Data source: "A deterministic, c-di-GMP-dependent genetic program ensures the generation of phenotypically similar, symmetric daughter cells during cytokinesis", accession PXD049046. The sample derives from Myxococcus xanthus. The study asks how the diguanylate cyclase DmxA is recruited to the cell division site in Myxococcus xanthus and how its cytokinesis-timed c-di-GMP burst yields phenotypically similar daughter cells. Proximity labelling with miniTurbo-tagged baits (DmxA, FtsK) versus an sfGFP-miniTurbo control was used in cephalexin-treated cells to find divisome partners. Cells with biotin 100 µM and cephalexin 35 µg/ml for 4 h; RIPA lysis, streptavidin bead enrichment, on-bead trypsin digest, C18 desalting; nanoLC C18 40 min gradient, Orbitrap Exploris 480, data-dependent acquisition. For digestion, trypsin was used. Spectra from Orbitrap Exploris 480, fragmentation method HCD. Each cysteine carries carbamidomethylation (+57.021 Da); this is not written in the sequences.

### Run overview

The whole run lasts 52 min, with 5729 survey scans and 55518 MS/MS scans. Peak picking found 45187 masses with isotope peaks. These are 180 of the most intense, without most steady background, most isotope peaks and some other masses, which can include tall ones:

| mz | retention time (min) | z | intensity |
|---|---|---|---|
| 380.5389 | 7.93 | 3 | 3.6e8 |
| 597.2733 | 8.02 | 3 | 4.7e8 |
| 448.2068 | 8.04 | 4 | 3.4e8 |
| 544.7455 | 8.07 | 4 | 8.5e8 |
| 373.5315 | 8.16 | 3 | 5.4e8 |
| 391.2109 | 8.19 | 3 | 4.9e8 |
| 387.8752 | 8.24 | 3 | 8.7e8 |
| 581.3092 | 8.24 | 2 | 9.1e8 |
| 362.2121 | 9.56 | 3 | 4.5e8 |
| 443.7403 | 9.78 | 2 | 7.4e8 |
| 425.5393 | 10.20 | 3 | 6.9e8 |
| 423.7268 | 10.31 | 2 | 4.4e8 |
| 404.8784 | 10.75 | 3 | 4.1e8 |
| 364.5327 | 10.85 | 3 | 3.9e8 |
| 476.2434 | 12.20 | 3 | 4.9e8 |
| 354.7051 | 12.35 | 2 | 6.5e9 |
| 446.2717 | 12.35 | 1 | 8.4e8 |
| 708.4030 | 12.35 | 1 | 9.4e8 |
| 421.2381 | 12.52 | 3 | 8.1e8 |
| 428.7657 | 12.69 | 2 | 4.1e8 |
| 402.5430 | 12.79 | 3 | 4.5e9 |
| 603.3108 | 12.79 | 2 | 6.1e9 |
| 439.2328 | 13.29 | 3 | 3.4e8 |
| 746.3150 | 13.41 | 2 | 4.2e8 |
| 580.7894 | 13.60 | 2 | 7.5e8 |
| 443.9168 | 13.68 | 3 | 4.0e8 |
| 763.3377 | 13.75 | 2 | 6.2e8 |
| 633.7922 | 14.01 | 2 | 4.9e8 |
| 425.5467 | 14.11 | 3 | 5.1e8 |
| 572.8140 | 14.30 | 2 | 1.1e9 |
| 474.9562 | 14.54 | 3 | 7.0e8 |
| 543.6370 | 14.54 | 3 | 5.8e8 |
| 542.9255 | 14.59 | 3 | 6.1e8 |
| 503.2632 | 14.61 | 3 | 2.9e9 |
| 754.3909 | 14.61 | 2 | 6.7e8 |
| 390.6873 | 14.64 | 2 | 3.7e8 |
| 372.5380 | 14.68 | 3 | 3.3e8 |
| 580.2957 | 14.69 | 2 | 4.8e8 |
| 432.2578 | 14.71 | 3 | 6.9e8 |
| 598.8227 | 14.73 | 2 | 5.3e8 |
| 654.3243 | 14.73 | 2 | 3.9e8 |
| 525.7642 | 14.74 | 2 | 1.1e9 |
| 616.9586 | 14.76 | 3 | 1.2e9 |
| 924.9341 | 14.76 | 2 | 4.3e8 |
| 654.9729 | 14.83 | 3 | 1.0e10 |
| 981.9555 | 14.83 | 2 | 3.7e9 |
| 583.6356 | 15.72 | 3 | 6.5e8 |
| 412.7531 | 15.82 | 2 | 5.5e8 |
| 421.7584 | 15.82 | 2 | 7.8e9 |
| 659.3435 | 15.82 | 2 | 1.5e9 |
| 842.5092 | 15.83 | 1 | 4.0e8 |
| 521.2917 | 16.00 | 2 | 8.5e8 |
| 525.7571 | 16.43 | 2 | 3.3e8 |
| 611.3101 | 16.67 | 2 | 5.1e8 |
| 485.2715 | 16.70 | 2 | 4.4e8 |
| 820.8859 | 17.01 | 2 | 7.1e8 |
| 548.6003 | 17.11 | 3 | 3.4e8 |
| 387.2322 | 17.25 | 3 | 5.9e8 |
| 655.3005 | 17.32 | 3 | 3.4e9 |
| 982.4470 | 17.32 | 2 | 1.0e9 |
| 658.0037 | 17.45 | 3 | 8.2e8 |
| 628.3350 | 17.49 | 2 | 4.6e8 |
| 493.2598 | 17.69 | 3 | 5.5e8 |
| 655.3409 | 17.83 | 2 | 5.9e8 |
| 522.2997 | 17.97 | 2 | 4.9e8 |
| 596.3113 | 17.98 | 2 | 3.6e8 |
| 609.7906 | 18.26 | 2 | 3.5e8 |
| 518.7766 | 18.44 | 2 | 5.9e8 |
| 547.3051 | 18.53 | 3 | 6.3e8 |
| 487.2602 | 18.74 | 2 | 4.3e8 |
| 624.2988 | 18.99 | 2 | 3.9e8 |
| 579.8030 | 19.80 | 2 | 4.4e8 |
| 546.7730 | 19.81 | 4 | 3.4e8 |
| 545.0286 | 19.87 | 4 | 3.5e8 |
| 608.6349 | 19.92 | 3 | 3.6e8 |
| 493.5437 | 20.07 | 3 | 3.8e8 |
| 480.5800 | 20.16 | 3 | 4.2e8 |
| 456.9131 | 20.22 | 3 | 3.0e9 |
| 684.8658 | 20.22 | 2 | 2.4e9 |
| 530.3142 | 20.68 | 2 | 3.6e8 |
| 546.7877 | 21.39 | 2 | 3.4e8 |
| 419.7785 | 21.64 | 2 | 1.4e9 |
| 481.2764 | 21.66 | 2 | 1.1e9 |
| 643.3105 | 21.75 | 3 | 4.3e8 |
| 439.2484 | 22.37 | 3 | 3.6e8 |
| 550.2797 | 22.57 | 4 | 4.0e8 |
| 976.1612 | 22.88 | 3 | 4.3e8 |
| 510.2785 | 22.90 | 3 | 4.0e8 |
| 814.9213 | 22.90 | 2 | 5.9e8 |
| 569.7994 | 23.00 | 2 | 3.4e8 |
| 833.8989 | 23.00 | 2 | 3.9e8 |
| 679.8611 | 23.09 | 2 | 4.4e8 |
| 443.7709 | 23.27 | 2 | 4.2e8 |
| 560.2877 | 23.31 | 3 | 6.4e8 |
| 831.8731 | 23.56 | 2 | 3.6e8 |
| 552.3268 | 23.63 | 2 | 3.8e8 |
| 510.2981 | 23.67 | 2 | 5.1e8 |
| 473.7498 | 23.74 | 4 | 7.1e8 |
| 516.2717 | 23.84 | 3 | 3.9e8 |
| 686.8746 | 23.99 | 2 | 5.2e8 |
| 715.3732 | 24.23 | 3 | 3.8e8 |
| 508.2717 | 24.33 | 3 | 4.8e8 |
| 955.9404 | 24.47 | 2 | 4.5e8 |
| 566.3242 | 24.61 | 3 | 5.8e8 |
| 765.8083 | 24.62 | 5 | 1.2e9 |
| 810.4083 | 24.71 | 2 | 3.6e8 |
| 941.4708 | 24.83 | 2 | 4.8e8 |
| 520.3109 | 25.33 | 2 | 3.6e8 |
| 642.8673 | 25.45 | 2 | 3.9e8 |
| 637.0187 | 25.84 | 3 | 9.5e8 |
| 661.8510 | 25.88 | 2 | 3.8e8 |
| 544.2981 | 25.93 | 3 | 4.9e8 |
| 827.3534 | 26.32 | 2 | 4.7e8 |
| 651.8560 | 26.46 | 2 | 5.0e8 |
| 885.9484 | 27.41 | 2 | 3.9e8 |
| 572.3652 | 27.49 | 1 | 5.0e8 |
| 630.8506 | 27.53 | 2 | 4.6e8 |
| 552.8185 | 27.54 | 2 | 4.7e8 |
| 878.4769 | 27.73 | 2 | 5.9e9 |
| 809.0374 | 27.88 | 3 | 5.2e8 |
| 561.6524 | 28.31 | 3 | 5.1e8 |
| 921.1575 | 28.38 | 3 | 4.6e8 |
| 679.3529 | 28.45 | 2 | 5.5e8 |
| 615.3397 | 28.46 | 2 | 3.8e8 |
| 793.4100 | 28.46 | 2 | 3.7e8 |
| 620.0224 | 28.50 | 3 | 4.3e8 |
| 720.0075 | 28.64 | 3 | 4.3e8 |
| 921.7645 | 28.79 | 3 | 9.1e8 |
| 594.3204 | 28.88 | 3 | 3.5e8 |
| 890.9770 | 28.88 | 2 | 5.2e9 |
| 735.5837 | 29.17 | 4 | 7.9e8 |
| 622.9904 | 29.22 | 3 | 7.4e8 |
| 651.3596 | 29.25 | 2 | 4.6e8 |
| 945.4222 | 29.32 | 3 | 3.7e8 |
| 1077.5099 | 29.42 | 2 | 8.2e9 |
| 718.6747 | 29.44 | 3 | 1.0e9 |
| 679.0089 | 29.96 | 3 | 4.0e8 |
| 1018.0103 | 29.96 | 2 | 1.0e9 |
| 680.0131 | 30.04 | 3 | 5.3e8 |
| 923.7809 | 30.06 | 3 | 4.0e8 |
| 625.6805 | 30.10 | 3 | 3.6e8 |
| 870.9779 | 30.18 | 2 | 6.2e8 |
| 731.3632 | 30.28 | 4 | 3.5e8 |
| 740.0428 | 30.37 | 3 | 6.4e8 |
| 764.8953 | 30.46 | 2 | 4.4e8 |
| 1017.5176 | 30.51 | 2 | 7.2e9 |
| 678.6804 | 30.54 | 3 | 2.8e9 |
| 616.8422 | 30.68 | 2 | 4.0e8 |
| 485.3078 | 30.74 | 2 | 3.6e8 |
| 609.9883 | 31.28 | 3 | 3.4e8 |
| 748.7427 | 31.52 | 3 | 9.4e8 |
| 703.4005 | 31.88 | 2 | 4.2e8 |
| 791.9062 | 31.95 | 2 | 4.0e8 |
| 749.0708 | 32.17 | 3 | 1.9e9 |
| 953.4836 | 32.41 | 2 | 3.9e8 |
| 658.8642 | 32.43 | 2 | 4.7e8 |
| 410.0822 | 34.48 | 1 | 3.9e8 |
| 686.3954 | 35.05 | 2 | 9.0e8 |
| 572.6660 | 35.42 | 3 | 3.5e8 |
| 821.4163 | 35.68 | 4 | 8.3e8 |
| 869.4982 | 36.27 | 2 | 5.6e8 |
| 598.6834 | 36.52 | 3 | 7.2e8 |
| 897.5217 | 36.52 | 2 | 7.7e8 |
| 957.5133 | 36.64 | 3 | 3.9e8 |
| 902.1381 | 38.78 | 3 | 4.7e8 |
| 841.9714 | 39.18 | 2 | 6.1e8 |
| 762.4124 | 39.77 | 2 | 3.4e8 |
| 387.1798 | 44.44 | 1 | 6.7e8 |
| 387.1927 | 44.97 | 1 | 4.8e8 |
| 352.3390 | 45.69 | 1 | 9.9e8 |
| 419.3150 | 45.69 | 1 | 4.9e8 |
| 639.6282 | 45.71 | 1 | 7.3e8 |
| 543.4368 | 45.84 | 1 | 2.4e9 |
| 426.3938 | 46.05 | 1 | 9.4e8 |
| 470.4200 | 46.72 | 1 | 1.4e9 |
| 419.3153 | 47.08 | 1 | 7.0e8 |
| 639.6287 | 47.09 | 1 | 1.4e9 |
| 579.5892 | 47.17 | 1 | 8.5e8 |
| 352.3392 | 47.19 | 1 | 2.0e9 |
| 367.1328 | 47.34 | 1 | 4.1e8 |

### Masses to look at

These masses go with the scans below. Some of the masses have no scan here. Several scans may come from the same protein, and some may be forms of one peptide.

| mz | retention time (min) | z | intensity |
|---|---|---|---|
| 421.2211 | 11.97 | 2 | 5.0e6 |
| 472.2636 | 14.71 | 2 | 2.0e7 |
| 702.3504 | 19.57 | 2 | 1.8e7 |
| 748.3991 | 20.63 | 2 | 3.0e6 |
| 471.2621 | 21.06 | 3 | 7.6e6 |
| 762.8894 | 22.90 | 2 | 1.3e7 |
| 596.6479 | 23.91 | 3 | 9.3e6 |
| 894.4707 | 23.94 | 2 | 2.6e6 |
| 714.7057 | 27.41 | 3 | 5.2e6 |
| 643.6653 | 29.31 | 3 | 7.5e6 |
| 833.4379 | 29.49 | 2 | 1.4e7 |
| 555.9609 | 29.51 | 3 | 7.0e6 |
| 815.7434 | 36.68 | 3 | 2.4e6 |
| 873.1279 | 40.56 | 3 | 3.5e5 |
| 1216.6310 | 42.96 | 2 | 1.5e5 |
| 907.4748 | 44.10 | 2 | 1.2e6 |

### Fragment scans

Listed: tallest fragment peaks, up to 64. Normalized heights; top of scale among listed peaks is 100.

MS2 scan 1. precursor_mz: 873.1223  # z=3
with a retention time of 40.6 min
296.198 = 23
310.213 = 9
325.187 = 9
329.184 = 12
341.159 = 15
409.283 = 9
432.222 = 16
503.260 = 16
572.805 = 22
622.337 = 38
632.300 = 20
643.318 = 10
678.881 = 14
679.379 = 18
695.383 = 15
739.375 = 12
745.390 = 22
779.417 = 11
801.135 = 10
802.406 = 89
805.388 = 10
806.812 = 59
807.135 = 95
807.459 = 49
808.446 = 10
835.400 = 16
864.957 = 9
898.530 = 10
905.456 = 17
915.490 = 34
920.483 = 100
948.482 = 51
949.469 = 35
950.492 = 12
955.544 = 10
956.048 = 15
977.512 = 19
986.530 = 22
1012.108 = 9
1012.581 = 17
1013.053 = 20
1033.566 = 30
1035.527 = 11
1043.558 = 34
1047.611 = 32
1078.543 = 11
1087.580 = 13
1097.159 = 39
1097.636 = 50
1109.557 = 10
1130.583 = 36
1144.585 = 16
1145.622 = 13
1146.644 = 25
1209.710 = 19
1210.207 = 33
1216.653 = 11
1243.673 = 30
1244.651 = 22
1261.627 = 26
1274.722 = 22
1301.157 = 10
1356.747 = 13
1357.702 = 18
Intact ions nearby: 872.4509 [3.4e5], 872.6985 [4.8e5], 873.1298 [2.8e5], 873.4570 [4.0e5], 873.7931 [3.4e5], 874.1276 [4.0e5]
Match: IRESDAYIPVVLMSGALGLEAGEAR
Probability correct: 99%
Labelled peaks: a8 at 920.483, y8 at 802.406, b8 at 948.482, b11(2+) at 622.337, y12 at 1130.583, y11 at 1043.558, y9 at 915.490, b11 at 1243.673, y13 at 1261.627, PVV internal at 296.198, y10 at 986.530, b10(2+) at 572.805, y7 at 745.390, y6 at 632.300, b12(2+) isotope at 679.379, b7 at 835.400, y5 at 503.260, y4 at 432.222, b12(2+) at 678.881, b12 at 1356.747, SGAL internal at 329.184, IPV internal at 310.213, IPVV internal at 409.283

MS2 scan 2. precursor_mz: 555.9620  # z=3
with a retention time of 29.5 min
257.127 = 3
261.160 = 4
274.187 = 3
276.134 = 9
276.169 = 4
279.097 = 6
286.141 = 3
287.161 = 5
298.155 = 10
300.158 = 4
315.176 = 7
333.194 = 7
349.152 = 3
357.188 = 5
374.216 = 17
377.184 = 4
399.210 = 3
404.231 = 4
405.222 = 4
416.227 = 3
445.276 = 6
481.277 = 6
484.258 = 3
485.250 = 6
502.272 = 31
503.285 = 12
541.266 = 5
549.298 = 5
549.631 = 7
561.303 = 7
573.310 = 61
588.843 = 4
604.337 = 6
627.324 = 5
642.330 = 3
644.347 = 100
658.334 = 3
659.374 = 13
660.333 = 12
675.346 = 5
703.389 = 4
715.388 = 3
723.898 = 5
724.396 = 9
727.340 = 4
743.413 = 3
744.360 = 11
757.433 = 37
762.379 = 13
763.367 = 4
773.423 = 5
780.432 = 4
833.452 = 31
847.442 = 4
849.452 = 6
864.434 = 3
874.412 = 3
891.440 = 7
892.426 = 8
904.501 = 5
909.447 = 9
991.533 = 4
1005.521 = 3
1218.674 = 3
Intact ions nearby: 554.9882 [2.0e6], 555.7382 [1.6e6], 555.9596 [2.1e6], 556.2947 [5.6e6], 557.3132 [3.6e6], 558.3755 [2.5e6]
Match: ATFQLNSFLAAQQAR
Probability correct: 99%
Labelled peaks: y6 at 644.347, y5 at 573.310, y7 at 757.433, y4 at 502.272, y3 at 374.216, b7 at 762.379, b7-H2O at 744.360, b8 at 909.447, FQ internal at 276.134, b8-NH3 at 892.426, b5 at 561.303, b8-H2O at 891.440, y4-NH3 at 485.250, b6 at 675.346, y8 at 904.501, y6-NH3 at 627.324, y3-NH3 at 357.188, y5(2+) at 287.161, y9 at 991.533, FL internal at 261.160, TFQ internal at 377.184, NSF internal at 349.152, QQ internal at 257.127

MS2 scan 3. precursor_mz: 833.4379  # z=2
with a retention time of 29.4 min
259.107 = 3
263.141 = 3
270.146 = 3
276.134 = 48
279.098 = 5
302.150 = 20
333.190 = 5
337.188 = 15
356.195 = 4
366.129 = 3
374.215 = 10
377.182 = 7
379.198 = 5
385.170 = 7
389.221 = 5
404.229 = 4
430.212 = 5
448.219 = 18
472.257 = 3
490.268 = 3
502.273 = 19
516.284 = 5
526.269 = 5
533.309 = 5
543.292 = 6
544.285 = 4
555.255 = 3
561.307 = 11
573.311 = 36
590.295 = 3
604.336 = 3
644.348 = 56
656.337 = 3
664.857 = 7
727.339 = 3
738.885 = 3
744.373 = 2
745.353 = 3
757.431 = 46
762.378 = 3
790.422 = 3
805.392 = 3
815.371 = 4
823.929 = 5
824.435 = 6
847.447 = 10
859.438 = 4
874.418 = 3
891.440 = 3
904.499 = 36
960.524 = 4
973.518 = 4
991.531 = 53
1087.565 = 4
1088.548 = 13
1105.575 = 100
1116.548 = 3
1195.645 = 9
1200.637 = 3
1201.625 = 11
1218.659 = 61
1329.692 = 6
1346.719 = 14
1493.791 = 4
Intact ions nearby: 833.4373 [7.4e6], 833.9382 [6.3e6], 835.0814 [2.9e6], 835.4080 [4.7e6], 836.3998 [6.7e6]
Same neutral mass as scan 2, in a different charge state and at about the same time. The peaks in common include that scan's b7, y3, y4, y5, y6, y7, y8 and y9.
Match: ATFQLNSFLAAQQAR
Probability correct: 99%
Labelled peaks: y10 at 1105.575, y11 at 1218.659, y6 at 644.348, y9 at 991.531, FQ internal at 276.134, y7 at 757.431, y8 at 904.499, y5 at 573.311, b3-H2O at 302.150, y4 at 502.273, b4 at 448.219, y12 at 1346.719, y10-NH3 at 1088.548, y11-NH3 at 1201.625, b5 at 561.307, y3 at 374.215, TFQ internal at 377.182, y12-H2O(2+) at 664.857, b5-H2O at 543.292, y12-NH3 at 1329.692, prec-H2O(2+) at 824.435, a5 at 533.309, FQL internal at 389.221, b4-H2O at 430.212, y10-H2O at 1087.565, y9-H2O at 973.518, QLN internal at 356.195, y13 at 1493.791, b8-H2O at 891.440, b7-NH3 at 745.353, b7 at 762.378, y11-H2O at 1200.637, TFQL internal at 490.268, y13-NH3(2+) at 738.885, b7-H2O at 744.373

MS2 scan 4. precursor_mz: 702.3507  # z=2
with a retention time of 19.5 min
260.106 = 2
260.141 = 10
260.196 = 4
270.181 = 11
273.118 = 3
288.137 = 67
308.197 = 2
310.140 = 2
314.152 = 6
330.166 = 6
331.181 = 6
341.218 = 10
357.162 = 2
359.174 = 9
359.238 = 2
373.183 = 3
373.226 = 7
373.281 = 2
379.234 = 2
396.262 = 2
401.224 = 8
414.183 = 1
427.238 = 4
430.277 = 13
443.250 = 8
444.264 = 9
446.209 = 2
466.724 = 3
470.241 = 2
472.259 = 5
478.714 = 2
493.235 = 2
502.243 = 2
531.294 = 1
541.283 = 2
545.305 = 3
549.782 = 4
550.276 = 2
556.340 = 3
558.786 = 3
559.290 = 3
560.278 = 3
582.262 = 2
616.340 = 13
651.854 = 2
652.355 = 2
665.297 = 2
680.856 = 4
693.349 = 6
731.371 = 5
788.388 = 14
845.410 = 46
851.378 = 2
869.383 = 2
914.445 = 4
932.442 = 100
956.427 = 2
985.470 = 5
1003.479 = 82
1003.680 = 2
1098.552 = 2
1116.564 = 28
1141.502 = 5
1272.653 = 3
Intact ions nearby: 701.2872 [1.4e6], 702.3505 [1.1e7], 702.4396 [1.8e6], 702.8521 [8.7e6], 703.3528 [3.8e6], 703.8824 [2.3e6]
Match: MGVLASGGDADALAR
Probability correct: 99%
Labelled peaks: y10 at 932.442, y11 at 1003.479, b3 at 288.137, y9 at 845.410, y12 at 1116.564, y8 at 788.388, y4 at 430.277, y6 at 616.340, GVL internal at 270.181, a3 at 260.141, GVLA internal at 341.218, a5 at 444.264, b4 at 401.224, a4 at 373.226, prec-H2O(2+) at 693.349, b5 at 472.259, y11-H2O at 985.470, y7 at 731.371, y12-H2O(2+) at 549.782, y5 at 545.305, y10(2+) at 466.724, ASGG internal at 273.118, y14 at 1272.653, b6 at 559.290, y12(2+) at 558.786, b6-H2O at 541.283, y12-H2O at 1098.552, y3 at 359.238, y12-NH3(2+) at 550.276, y11(2+) at 502.243, y11-H2O(2+) at 493.235, a6 at 531.294

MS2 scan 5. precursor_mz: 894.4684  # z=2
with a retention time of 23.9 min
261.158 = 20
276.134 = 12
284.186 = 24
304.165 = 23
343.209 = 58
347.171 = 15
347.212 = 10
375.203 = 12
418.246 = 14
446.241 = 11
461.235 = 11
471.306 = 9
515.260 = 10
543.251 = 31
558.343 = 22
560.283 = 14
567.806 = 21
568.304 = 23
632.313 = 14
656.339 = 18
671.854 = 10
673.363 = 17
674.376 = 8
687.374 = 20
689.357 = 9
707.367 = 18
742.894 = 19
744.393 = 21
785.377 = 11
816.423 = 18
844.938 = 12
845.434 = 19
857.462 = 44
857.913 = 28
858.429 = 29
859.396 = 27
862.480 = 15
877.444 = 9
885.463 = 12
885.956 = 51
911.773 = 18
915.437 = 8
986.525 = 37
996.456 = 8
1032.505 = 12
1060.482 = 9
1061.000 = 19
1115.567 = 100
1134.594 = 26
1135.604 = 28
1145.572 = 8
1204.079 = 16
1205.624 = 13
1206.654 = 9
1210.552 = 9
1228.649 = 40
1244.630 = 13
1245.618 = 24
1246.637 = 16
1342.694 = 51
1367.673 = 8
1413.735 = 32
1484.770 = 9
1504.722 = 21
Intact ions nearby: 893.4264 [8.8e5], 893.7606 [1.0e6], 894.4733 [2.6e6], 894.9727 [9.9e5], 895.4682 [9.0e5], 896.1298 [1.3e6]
Match: VGFAANIEEGLESKPAR
Probability correct: 99%
Labelled peaks: y10 at 1115.567, y3 at 343.209, prec-NH3(2+) at 885.956, y12 at 1342.694, y11 at 1228.649, y9 at 986.525, y13 at 1413.735, b6-NH3 at 543.251, b3 at 304.165, y5 at 558.343, y6 at 687.374, y16(2+) isotope at 845.434, y14(2+) at 742.894, y13(2+) at 707.367, b7-NH3 at 656.339, y15(2+) at 816.423, b7 at 673.363, GFAA internal at 347.171, b6 at 560.283, a5 at 418.246, b4 at 375.203, y16(2+) at 844.938, GFA internal at 276.134, prec-H2O(2+) at 885.463, b8-NH3 at 785.377, b5 at 446.241, y12(2+) at 671.854, y4 at 471.306, y14 at 1484.770

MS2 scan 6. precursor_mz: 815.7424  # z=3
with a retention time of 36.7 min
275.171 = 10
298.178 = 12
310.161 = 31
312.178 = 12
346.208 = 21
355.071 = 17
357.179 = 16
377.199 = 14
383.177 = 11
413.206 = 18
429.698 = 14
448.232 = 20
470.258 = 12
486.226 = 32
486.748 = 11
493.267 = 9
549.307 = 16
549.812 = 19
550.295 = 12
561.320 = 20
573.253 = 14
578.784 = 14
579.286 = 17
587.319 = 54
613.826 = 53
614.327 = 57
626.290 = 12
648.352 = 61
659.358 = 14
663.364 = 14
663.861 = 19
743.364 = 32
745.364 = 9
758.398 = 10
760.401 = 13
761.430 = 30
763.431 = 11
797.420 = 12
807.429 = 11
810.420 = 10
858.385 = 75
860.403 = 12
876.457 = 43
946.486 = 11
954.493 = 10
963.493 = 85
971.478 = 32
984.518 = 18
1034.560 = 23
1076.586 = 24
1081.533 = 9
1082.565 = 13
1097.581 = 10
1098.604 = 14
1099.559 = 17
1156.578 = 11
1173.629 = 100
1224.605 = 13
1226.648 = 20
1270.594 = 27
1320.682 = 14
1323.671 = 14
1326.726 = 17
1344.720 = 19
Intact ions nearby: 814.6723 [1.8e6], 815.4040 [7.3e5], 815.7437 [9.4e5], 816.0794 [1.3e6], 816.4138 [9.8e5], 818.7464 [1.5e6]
Match: MK[Biotin]SAVDLQGNPLSDISLAAMR with an M+2 precursor
Probability correct: 90%
Labelled peaks: y11 at 1173.629, y9 at 963.493, b6 at 858.385, y6 at 648.352, y11(2+) at 587.319, y8 at 876.457, b2 at 486.226, b7 at 971.478, b5 at 743.364, y7 at 761.430, b10 at 1270.594, y10 at 1076.586, y5 at 561.320, y4 at 448.232, y13 at 1344.720, PLSD internal at 413.206, b9(2+) isotope at 579.286, DLQ internal at 357.179, y3 at 377.199, b6(2+) at 429.698, b9(2+) at 578.784, b3 at 573.253, b4-H2O at 626.290, PLS internal at 298.178, y20(2+) at 1156.578, b8-H2O at 1081.533

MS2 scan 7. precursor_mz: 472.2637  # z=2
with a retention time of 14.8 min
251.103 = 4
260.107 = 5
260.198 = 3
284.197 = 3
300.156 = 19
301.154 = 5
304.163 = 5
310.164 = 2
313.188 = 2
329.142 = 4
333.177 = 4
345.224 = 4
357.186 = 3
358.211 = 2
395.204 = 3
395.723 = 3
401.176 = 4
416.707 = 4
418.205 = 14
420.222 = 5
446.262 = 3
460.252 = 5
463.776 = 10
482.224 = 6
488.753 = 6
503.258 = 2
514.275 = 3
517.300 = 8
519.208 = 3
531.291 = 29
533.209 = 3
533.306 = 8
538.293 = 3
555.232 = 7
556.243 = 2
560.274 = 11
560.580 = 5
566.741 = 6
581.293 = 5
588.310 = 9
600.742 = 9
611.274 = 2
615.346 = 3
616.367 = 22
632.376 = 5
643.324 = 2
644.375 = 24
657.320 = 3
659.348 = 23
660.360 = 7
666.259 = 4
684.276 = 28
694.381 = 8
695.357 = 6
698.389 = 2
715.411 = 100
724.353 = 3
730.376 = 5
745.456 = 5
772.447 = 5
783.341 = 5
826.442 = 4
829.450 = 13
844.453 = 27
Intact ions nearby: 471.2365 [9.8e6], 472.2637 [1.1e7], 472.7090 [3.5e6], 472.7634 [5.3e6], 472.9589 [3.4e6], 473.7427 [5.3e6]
Match: VEALLNER
Probability correct: 99%
Labelled peaks: y6 at 715.411, y4 at 531.291, y7 at 844.453, y5 at 644.375, b3 at 300.156, y3 at 418.205, y2 at 304.163, y7-H2O at 826.442, y3-NH3 at 401.176, y6(2+) at 358.211, y6-NH3 at 698.389
Apparently also in the isolation window: DGGVVALDAK (2+), giving y3 at 333.177, y4 at 446.262, y5 at 517.300, y6 at 616.367

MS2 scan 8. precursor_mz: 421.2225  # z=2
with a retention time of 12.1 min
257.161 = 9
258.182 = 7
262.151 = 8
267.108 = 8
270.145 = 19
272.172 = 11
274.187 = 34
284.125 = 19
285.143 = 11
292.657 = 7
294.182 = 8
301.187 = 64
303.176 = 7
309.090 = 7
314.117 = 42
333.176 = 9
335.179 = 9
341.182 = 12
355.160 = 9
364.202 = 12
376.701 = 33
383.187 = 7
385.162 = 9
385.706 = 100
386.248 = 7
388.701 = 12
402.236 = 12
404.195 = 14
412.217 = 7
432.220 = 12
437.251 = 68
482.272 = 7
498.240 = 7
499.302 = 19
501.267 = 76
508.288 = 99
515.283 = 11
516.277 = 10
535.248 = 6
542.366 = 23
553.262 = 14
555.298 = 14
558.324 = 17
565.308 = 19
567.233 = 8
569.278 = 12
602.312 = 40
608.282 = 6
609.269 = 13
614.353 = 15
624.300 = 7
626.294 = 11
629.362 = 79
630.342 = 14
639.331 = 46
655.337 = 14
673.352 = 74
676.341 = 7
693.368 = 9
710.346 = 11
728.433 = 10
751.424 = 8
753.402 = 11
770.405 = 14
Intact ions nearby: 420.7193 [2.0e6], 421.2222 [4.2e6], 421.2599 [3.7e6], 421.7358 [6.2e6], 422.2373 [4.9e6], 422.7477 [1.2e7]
Match: NPMQVPR
Probability correct: 70%
Alternative assignments: other, 30%
Labelled peaks: y4 at 499.302, y5 at 630.342, y6(2+) at 364.202, y2 at 272.172, prec-H2O(2+) at 412.217, y4-NH3 at 482.272
Apparently also in the isolation window: KEHIAIHEAGR (3+), giving y3 at 303.176, y4 at 432.220, b4 at 508.288, y5 at 569.278, y7 at 753.402

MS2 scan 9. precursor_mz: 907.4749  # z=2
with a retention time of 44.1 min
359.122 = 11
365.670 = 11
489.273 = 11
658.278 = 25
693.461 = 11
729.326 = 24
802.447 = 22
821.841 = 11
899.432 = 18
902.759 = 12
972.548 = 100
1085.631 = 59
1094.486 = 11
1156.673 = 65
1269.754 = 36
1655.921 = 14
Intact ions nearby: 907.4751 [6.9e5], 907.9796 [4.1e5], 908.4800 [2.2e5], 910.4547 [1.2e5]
Match: DGADWLALGIEALAATAR
Probability correct: 90%
Labelled peaks: y10 at 972.548, y12 at 1156.673, y11 at 1085.631, y13 at 1269.754, b6 at 658.278, b7 at 729.326, y8 at 802.447, b9 at 899.432, b4 at 359.122, y5 at 489.273

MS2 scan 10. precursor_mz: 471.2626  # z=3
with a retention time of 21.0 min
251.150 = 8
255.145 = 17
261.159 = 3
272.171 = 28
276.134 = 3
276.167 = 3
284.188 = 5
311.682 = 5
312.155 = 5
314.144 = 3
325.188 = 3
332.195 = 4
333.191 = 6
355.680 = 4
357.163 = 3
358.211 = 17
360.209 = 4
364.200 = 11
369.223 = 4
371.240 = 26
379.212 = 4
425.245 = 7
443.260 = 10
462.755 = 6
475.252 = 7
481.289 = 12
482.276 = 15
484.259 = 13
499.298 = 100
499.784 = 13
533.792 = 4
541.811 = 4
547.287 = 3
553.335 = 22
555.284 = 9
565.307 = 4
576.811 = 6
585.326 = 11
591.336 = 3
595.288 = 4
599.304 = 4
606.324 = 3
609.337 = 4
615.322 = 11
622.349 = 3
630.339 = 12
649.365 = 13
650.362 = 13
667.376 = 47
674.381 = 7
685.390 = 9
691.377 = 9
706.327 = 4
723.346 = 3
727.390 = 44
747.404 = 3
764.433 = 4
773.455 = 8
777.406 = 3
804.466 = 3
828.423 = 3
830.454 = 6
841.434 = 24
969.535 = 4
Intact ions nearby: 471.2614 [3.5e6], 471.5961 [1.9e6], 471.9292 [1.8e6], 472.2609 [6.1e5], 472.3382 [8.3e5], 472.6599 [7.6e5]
Match: ELSLKNPMQVPR
Probability correct: 99%
Labelled peaks: y4 at 499.298, b6-H2O at 667.376, y6 at 727.390, y2 at 272.171, y3 at 371.240, y7 at 841.434, b5-H2O at 553.335, y2-NH3 at 255.145, y4-NH3 at 482.276, y4-H2O at 481.289, y5 at 630.339, y10(2+) at 585.326, y6(2+) at 364.200, SLKN internal at 443.260, b6 at 685.390, y10-NH3(2+) at 576.811, b3-H2O at 312.155, y8 at 969.535, y9(2+) at 541.811, b7-H2O at 764.433, QVP internal at 325.188

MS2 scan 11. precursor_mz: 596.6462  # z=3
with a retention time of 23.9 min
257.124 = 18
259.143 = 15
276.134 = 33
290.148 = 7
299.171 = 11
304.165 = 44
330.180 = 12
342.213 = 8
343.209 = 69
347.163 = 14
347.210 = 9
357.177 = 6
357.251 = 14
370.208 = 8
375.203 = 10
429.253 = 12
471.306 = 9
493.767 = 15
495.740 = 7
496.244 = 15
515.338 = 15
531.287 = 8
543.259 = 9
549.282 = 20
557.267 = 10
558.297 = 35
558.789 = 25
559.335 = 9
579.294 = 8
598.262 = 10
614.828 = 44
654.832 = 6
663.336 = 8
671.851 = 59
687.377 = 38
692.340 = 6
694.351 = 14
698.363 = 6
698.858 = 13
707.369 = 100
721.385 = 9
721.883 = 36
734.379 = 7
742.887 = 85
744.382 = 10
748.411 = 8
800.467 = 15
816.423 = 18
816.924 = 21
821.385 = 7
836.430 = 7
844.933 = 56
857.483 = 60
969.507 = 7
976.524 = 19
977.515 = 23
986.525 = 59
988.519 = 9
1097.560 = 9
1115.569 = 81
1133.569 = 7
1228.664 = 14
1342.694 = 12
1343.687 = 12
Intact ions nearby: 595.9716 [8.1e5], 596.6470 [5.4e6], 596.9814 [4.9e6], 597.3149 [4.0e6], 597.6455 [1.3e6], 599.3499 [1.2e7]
Same neutral mass as scan 5, at another charge and at about the same time. Shared peaks include scan 5's y9, y10, y12, y12(2+), y13(2+), y14(2+), y15(2+) and y16(2+).
Match: VGFAANIEEGLESKPAR
Probability correct: 99%
Labelled peaks: y13(2+) at 707.369, y14(2+) at 742.887, y10 at 1115.569, y3 at 343.209, y8 at 857.483, y9 at 986.525, y12(2+) at 671.851, y16(2+) at 844.933, b3 at 304.165, y11(2+) at 614.828, y6 at 687.377, GFA internal at 276.134, y15(2+) isotope at 816.924, y10-H2O(2+) at 549.282, AAN internal at 257.124, y15(2+) at 816.423, y7 at 800.467, y9(2+) at 493.767, y13-NH3(2+) at 698.858, y12 isotope at 1343.687, y12 at 1342.694, ANI internal at 299.171, b4 at 375.203, y4 at 471.306, y10-H2O at 1097.560, b6-NH3 at 543.259, a4 at 347.210, AANI internal at 370.208, y12-NH3(2+) at 663.336, y14-NH3(2+) at 734.379, FAA internal at 290.148, y9-NH3 at 969.507, NIE internal at 357.177, y13-H2O(2+) at 698.363

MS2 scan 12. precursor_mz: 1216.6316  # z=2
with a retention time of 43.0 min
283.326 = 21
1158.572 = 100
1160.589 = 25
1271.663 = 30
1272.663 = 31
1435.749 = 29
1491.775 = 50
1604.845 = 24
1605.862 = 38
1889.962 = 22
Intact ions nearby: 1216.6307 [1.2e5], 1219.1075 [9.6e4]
Match: WLLEADVLGYLPQIAATESEGR with an M+1 precursor
Probability correct: 60%
Alternative assignments: other, 40%
Labelled peaks: y11 at 1158.572, y15 isotope at 1605.862, y12 isotope at 1272.663, y12 at 1271.663, b10 at 1160.589, y15 at 1604.845, y18 at 1889.962

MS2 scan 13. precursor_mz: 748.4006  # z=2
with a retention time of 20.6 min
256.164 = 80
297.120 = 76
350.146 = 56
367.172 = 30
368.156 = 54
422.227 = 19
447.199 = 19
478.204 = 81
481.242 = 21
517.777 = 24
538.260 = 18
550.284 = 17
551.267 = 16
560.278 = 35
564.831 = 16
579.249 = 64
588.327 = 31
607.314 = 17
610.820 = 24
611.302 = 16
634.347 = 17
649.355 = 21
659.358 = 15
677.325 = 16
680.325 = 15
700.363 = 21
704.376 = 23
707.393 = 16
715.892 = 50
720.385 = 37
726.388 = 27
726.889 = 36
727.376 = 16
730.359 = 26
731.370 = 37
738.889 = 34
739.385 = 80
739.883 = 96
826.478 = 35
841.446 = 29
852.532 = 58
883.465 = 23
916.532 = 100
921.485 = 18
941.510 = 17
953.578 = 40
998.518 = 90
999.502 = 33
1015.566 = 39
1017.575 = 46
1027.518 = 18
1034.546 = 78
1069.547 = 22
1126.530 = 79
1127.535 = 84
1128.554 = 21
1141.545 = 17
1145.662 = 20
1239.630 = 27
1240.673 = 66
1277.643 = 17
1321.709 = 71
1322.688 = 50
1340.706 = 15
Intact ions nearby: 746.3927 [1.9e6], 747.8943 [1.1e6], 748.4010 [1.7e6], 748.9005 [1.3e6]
Match: [Gln->pyro-Glu]-QGQAIGAAVTLRGDR
Probability correct: 90%
Labelled peaks: prec-NH3(2+) at 739.883, prec-H2O(2+) at 739.385, b3 at 297.120, b14 at 1321.709, b4-H2O at 350.146, b4 at 368.156, y10 at 1015.566, y6-NH3 at 700.363, b5 at 481.242, b6 at 538.260, y9-NH3 at 941.510, y11(2+) at 564.831, b8 at 680.325

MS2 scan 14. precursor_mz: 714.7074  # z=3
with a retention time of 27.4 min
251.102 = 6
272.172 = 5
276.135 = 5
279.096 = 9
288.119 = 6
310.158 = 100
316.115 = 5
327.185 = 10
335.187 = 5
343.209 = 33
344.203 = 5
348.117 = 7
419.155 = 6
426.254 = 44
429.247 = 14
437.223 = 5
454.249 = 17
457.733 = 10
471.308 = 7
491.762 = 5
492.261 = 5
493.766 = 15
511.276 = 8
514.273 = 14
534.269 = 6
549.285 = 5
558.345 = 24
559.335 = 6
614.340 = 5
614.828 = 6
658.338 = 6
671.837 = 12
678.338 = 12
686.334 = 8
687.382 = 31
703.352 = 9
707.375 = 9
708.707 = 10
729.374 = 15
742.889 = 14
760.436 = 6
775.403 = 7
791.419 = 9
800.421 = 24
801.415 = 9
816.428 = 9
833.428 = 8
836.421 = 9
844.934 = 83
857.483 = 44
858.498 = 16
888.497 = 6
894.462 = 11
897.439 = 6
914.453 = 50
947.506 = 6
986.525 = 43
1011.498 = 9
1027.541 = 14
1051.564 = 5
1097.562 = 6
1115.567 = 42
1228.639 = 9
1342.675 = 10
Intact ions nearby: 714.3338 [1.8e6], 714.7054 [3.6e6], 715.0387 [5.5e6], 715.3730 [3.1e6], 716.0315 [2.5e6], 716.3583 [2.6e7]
Compared with scan 5, this peptide measures about 354.18 Da heavier. Shared peaks include scan 5's y9, y10, y11, y12, y13(2+), y14(2+), y15(2+) and y16(2+). Shifted by that mass: that scan's b3 to 658.338 (b4 here), b4 to 729.374 (b5 here), b5 to 800.421 (b6 here), b6 to 914.453 (b7 here), b7 to 1027.541 (b8 here).
Match: K[Biotin]VGFAANIEEGLESKPAR
Probability correct: 85%
Alternative assignments: other, 15%
Labelled peaks: y16(2+) at 844.934, b7 at 914.453, a2 at 426.254, y8 at 857.483, y9 at 986.525, y10 at 1115.567, y3 at 343.209, y6 at 687.382, b6 at 800.421, y5 at 558.345, b2 at 454.249, b5 at 729.374, y9(2+) at 493.766, y8(2+) at 429.247, b8(2+) at 514.273, y14(2+) at 742.889, b8 at 1027.541, b11(2+) at 671.837, y17(2+) at 894.462, prec-H2O(3+) at 708.707, y12 at 1342.675, b7(2+) at 457.733, a1 at 327.185, y15(2+) at 816.428, b14(2+) at 836.421, y13(2+) at 707.375, y11 at 1228.639, b3 at 511.276, y4 at 471.308, y11(2+) at 614.828, b4 at 658.338, b7-NH3 at 897.439, y10-H2O at 1097.562, y10-H2O(2+) at 549.285, b2-NH3 at 437.223, EEG internal at 316.115, GFA internal at 276.135, y6-H2O(2+) at 335.187

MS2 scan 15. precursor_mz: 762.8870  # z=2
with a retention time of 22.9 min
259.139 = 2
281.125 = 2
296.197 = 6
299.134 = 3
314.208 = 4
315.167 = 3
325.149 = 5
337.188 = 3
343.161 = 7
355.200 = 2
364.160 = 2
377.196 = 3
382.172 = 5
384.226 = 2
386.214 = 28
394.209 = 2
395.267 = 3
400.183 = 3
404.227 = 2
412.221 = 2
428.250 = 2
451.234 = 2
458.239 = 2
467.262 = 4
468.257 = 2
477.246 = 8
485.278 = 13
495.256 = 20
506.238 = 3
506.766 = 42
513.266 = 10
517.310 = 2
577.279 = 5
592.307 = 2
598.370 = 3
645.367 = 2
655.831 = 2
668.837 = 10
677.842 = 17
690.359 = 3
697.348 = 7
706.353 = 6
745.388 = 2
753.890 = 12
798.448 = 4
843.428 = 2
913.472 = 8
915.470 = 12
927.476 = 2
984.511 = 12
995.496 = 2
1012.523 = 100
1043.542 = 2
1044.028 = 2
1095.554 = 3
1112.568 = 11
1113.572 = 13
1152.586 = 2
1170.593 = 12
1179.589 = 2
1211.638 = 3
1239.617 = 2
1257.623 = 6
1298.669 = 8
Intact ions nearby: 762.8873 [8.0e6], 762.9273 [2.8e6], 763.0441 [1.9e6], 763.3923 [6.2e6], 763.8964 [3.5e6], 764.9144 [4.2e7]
Match: LGPSGTPPQLAEAMR
Probability correct: 90%
Labelled peaks: y9 at 1012.523, y9(2+) at 506.766, b6-H2O at 495.256, y13(2+) at 677.842, y10 at 1113.572, y8 at 915.470, y11 at 1170.593, prec-H2O(2+) at 753.890, b6 at 513.266, y13-H2O(2+) at 668.837, PSGT internal at 343.161, y14-H2O(2+) at 697.348, y14(2+) at 706.353, y12 at 1257.623, y5 at 577.279, y3 at 377.196, b4-H2O at 337.188, y6 at 690.359, GPSG internal at 299.134, y4 at 506.238, y10-H2O at 1095.554, y8(2+) at 458.239, b5 at 412.221, b7-H2O at 592.307, y9-NH3 at 995.496, y11-H2O at 1152.586, b5-H2O at 394.209, b4 at 355.200, y12-H2O at 1239.617, a5 at 384.226

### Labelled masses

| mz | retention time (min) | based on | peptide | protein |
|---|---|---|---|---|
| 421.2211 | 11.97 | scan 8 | NPMQVPR (uncertain) | rplE, if the peptide is right |
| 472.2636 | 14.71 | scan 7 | VEALLNER | Polyprenyl synthetase family protein (A0A7Y4IDW4) |
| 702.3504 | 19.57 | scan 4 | MGVLASGGDADALAR | Polyprenyl synthetase family protein (A0A7Y4IDW4) |
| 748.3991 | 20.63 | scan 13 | [Gln->pyro-Glu]-QGQAIGAAVTLRGDR | rplE |
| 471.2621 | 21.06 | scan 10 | ELSLKNPMQVPR | rplE |
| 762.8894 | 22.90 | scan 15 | LGPSGTPPQLAEAMR | Polyprenyl synthetase family protein (A0A7Y4IDW4) |
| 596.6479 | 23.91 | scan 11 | VGFAANIEEGLESKPAR | rplE |
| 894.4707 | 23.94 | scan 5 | VGFAANIEEGLESKPAR | rplE |
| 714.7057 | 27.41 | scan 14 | K[Biotin]VGFAANIEEGLESKPAR | rplE |
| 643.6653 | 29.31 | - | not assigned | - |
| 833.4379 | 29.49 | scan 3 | ATFQLNSFLAAQQAR | Polyprenyl synthetase family protein (A0A7Y4IDW4) |
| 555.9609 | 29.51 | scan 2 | ATFQLNSFLAAQQAR | Polyprenyl synthetase family protein (A0A7Y4IDW4) |
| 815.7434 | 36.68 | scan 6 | MK[Biotin]SAVDLQGNPLSDISLAAMR with an M+2 precursor | Uncharacterized protein (Q1D4F9) |
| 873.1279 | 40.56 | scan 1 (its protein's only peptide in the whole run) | IRESDAYIPVVLMSGALGLEAGEAR | Response regulator (Q1D6D0) (rests on one peptide) |
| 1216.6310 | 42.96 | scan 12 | WLLEADVLGYLPQIAATESEGR with an M+1 precursor (uncertain) | Uncharacterized protein (Q1D4F9), if the peptide is right |
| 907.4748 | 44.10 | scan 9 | DGADWLALGIEALAATAR | Uncharacterized protein (Q1D4F9) |

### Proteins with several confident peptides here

- Scans 2, 3, 4, 7 and 15: 4 peptides of Polyprenyl synthetase family protein (HNV28_01565, A0A7Y4IDW4). These scans cover residues 2-24, 28-42 and 194-208 of its 297 residues.
- Scans 5, 10, 11, 13 and 14: 4 peptides of Large ribosomal subunit protein uL5 (rplE, A0A4Y6CCR0). These scans cover residues 24-41, 57-68 and 119-133 of its 217 residues. Scan 8 may belong here too.
- Scans 6 and 9: 2 peptides of Uncharacterized protein (MXAN_4289, Q1D4F9). These scans cover residues 31-51 and 471-488 of its 496 residues. Scan 12 may belong here too.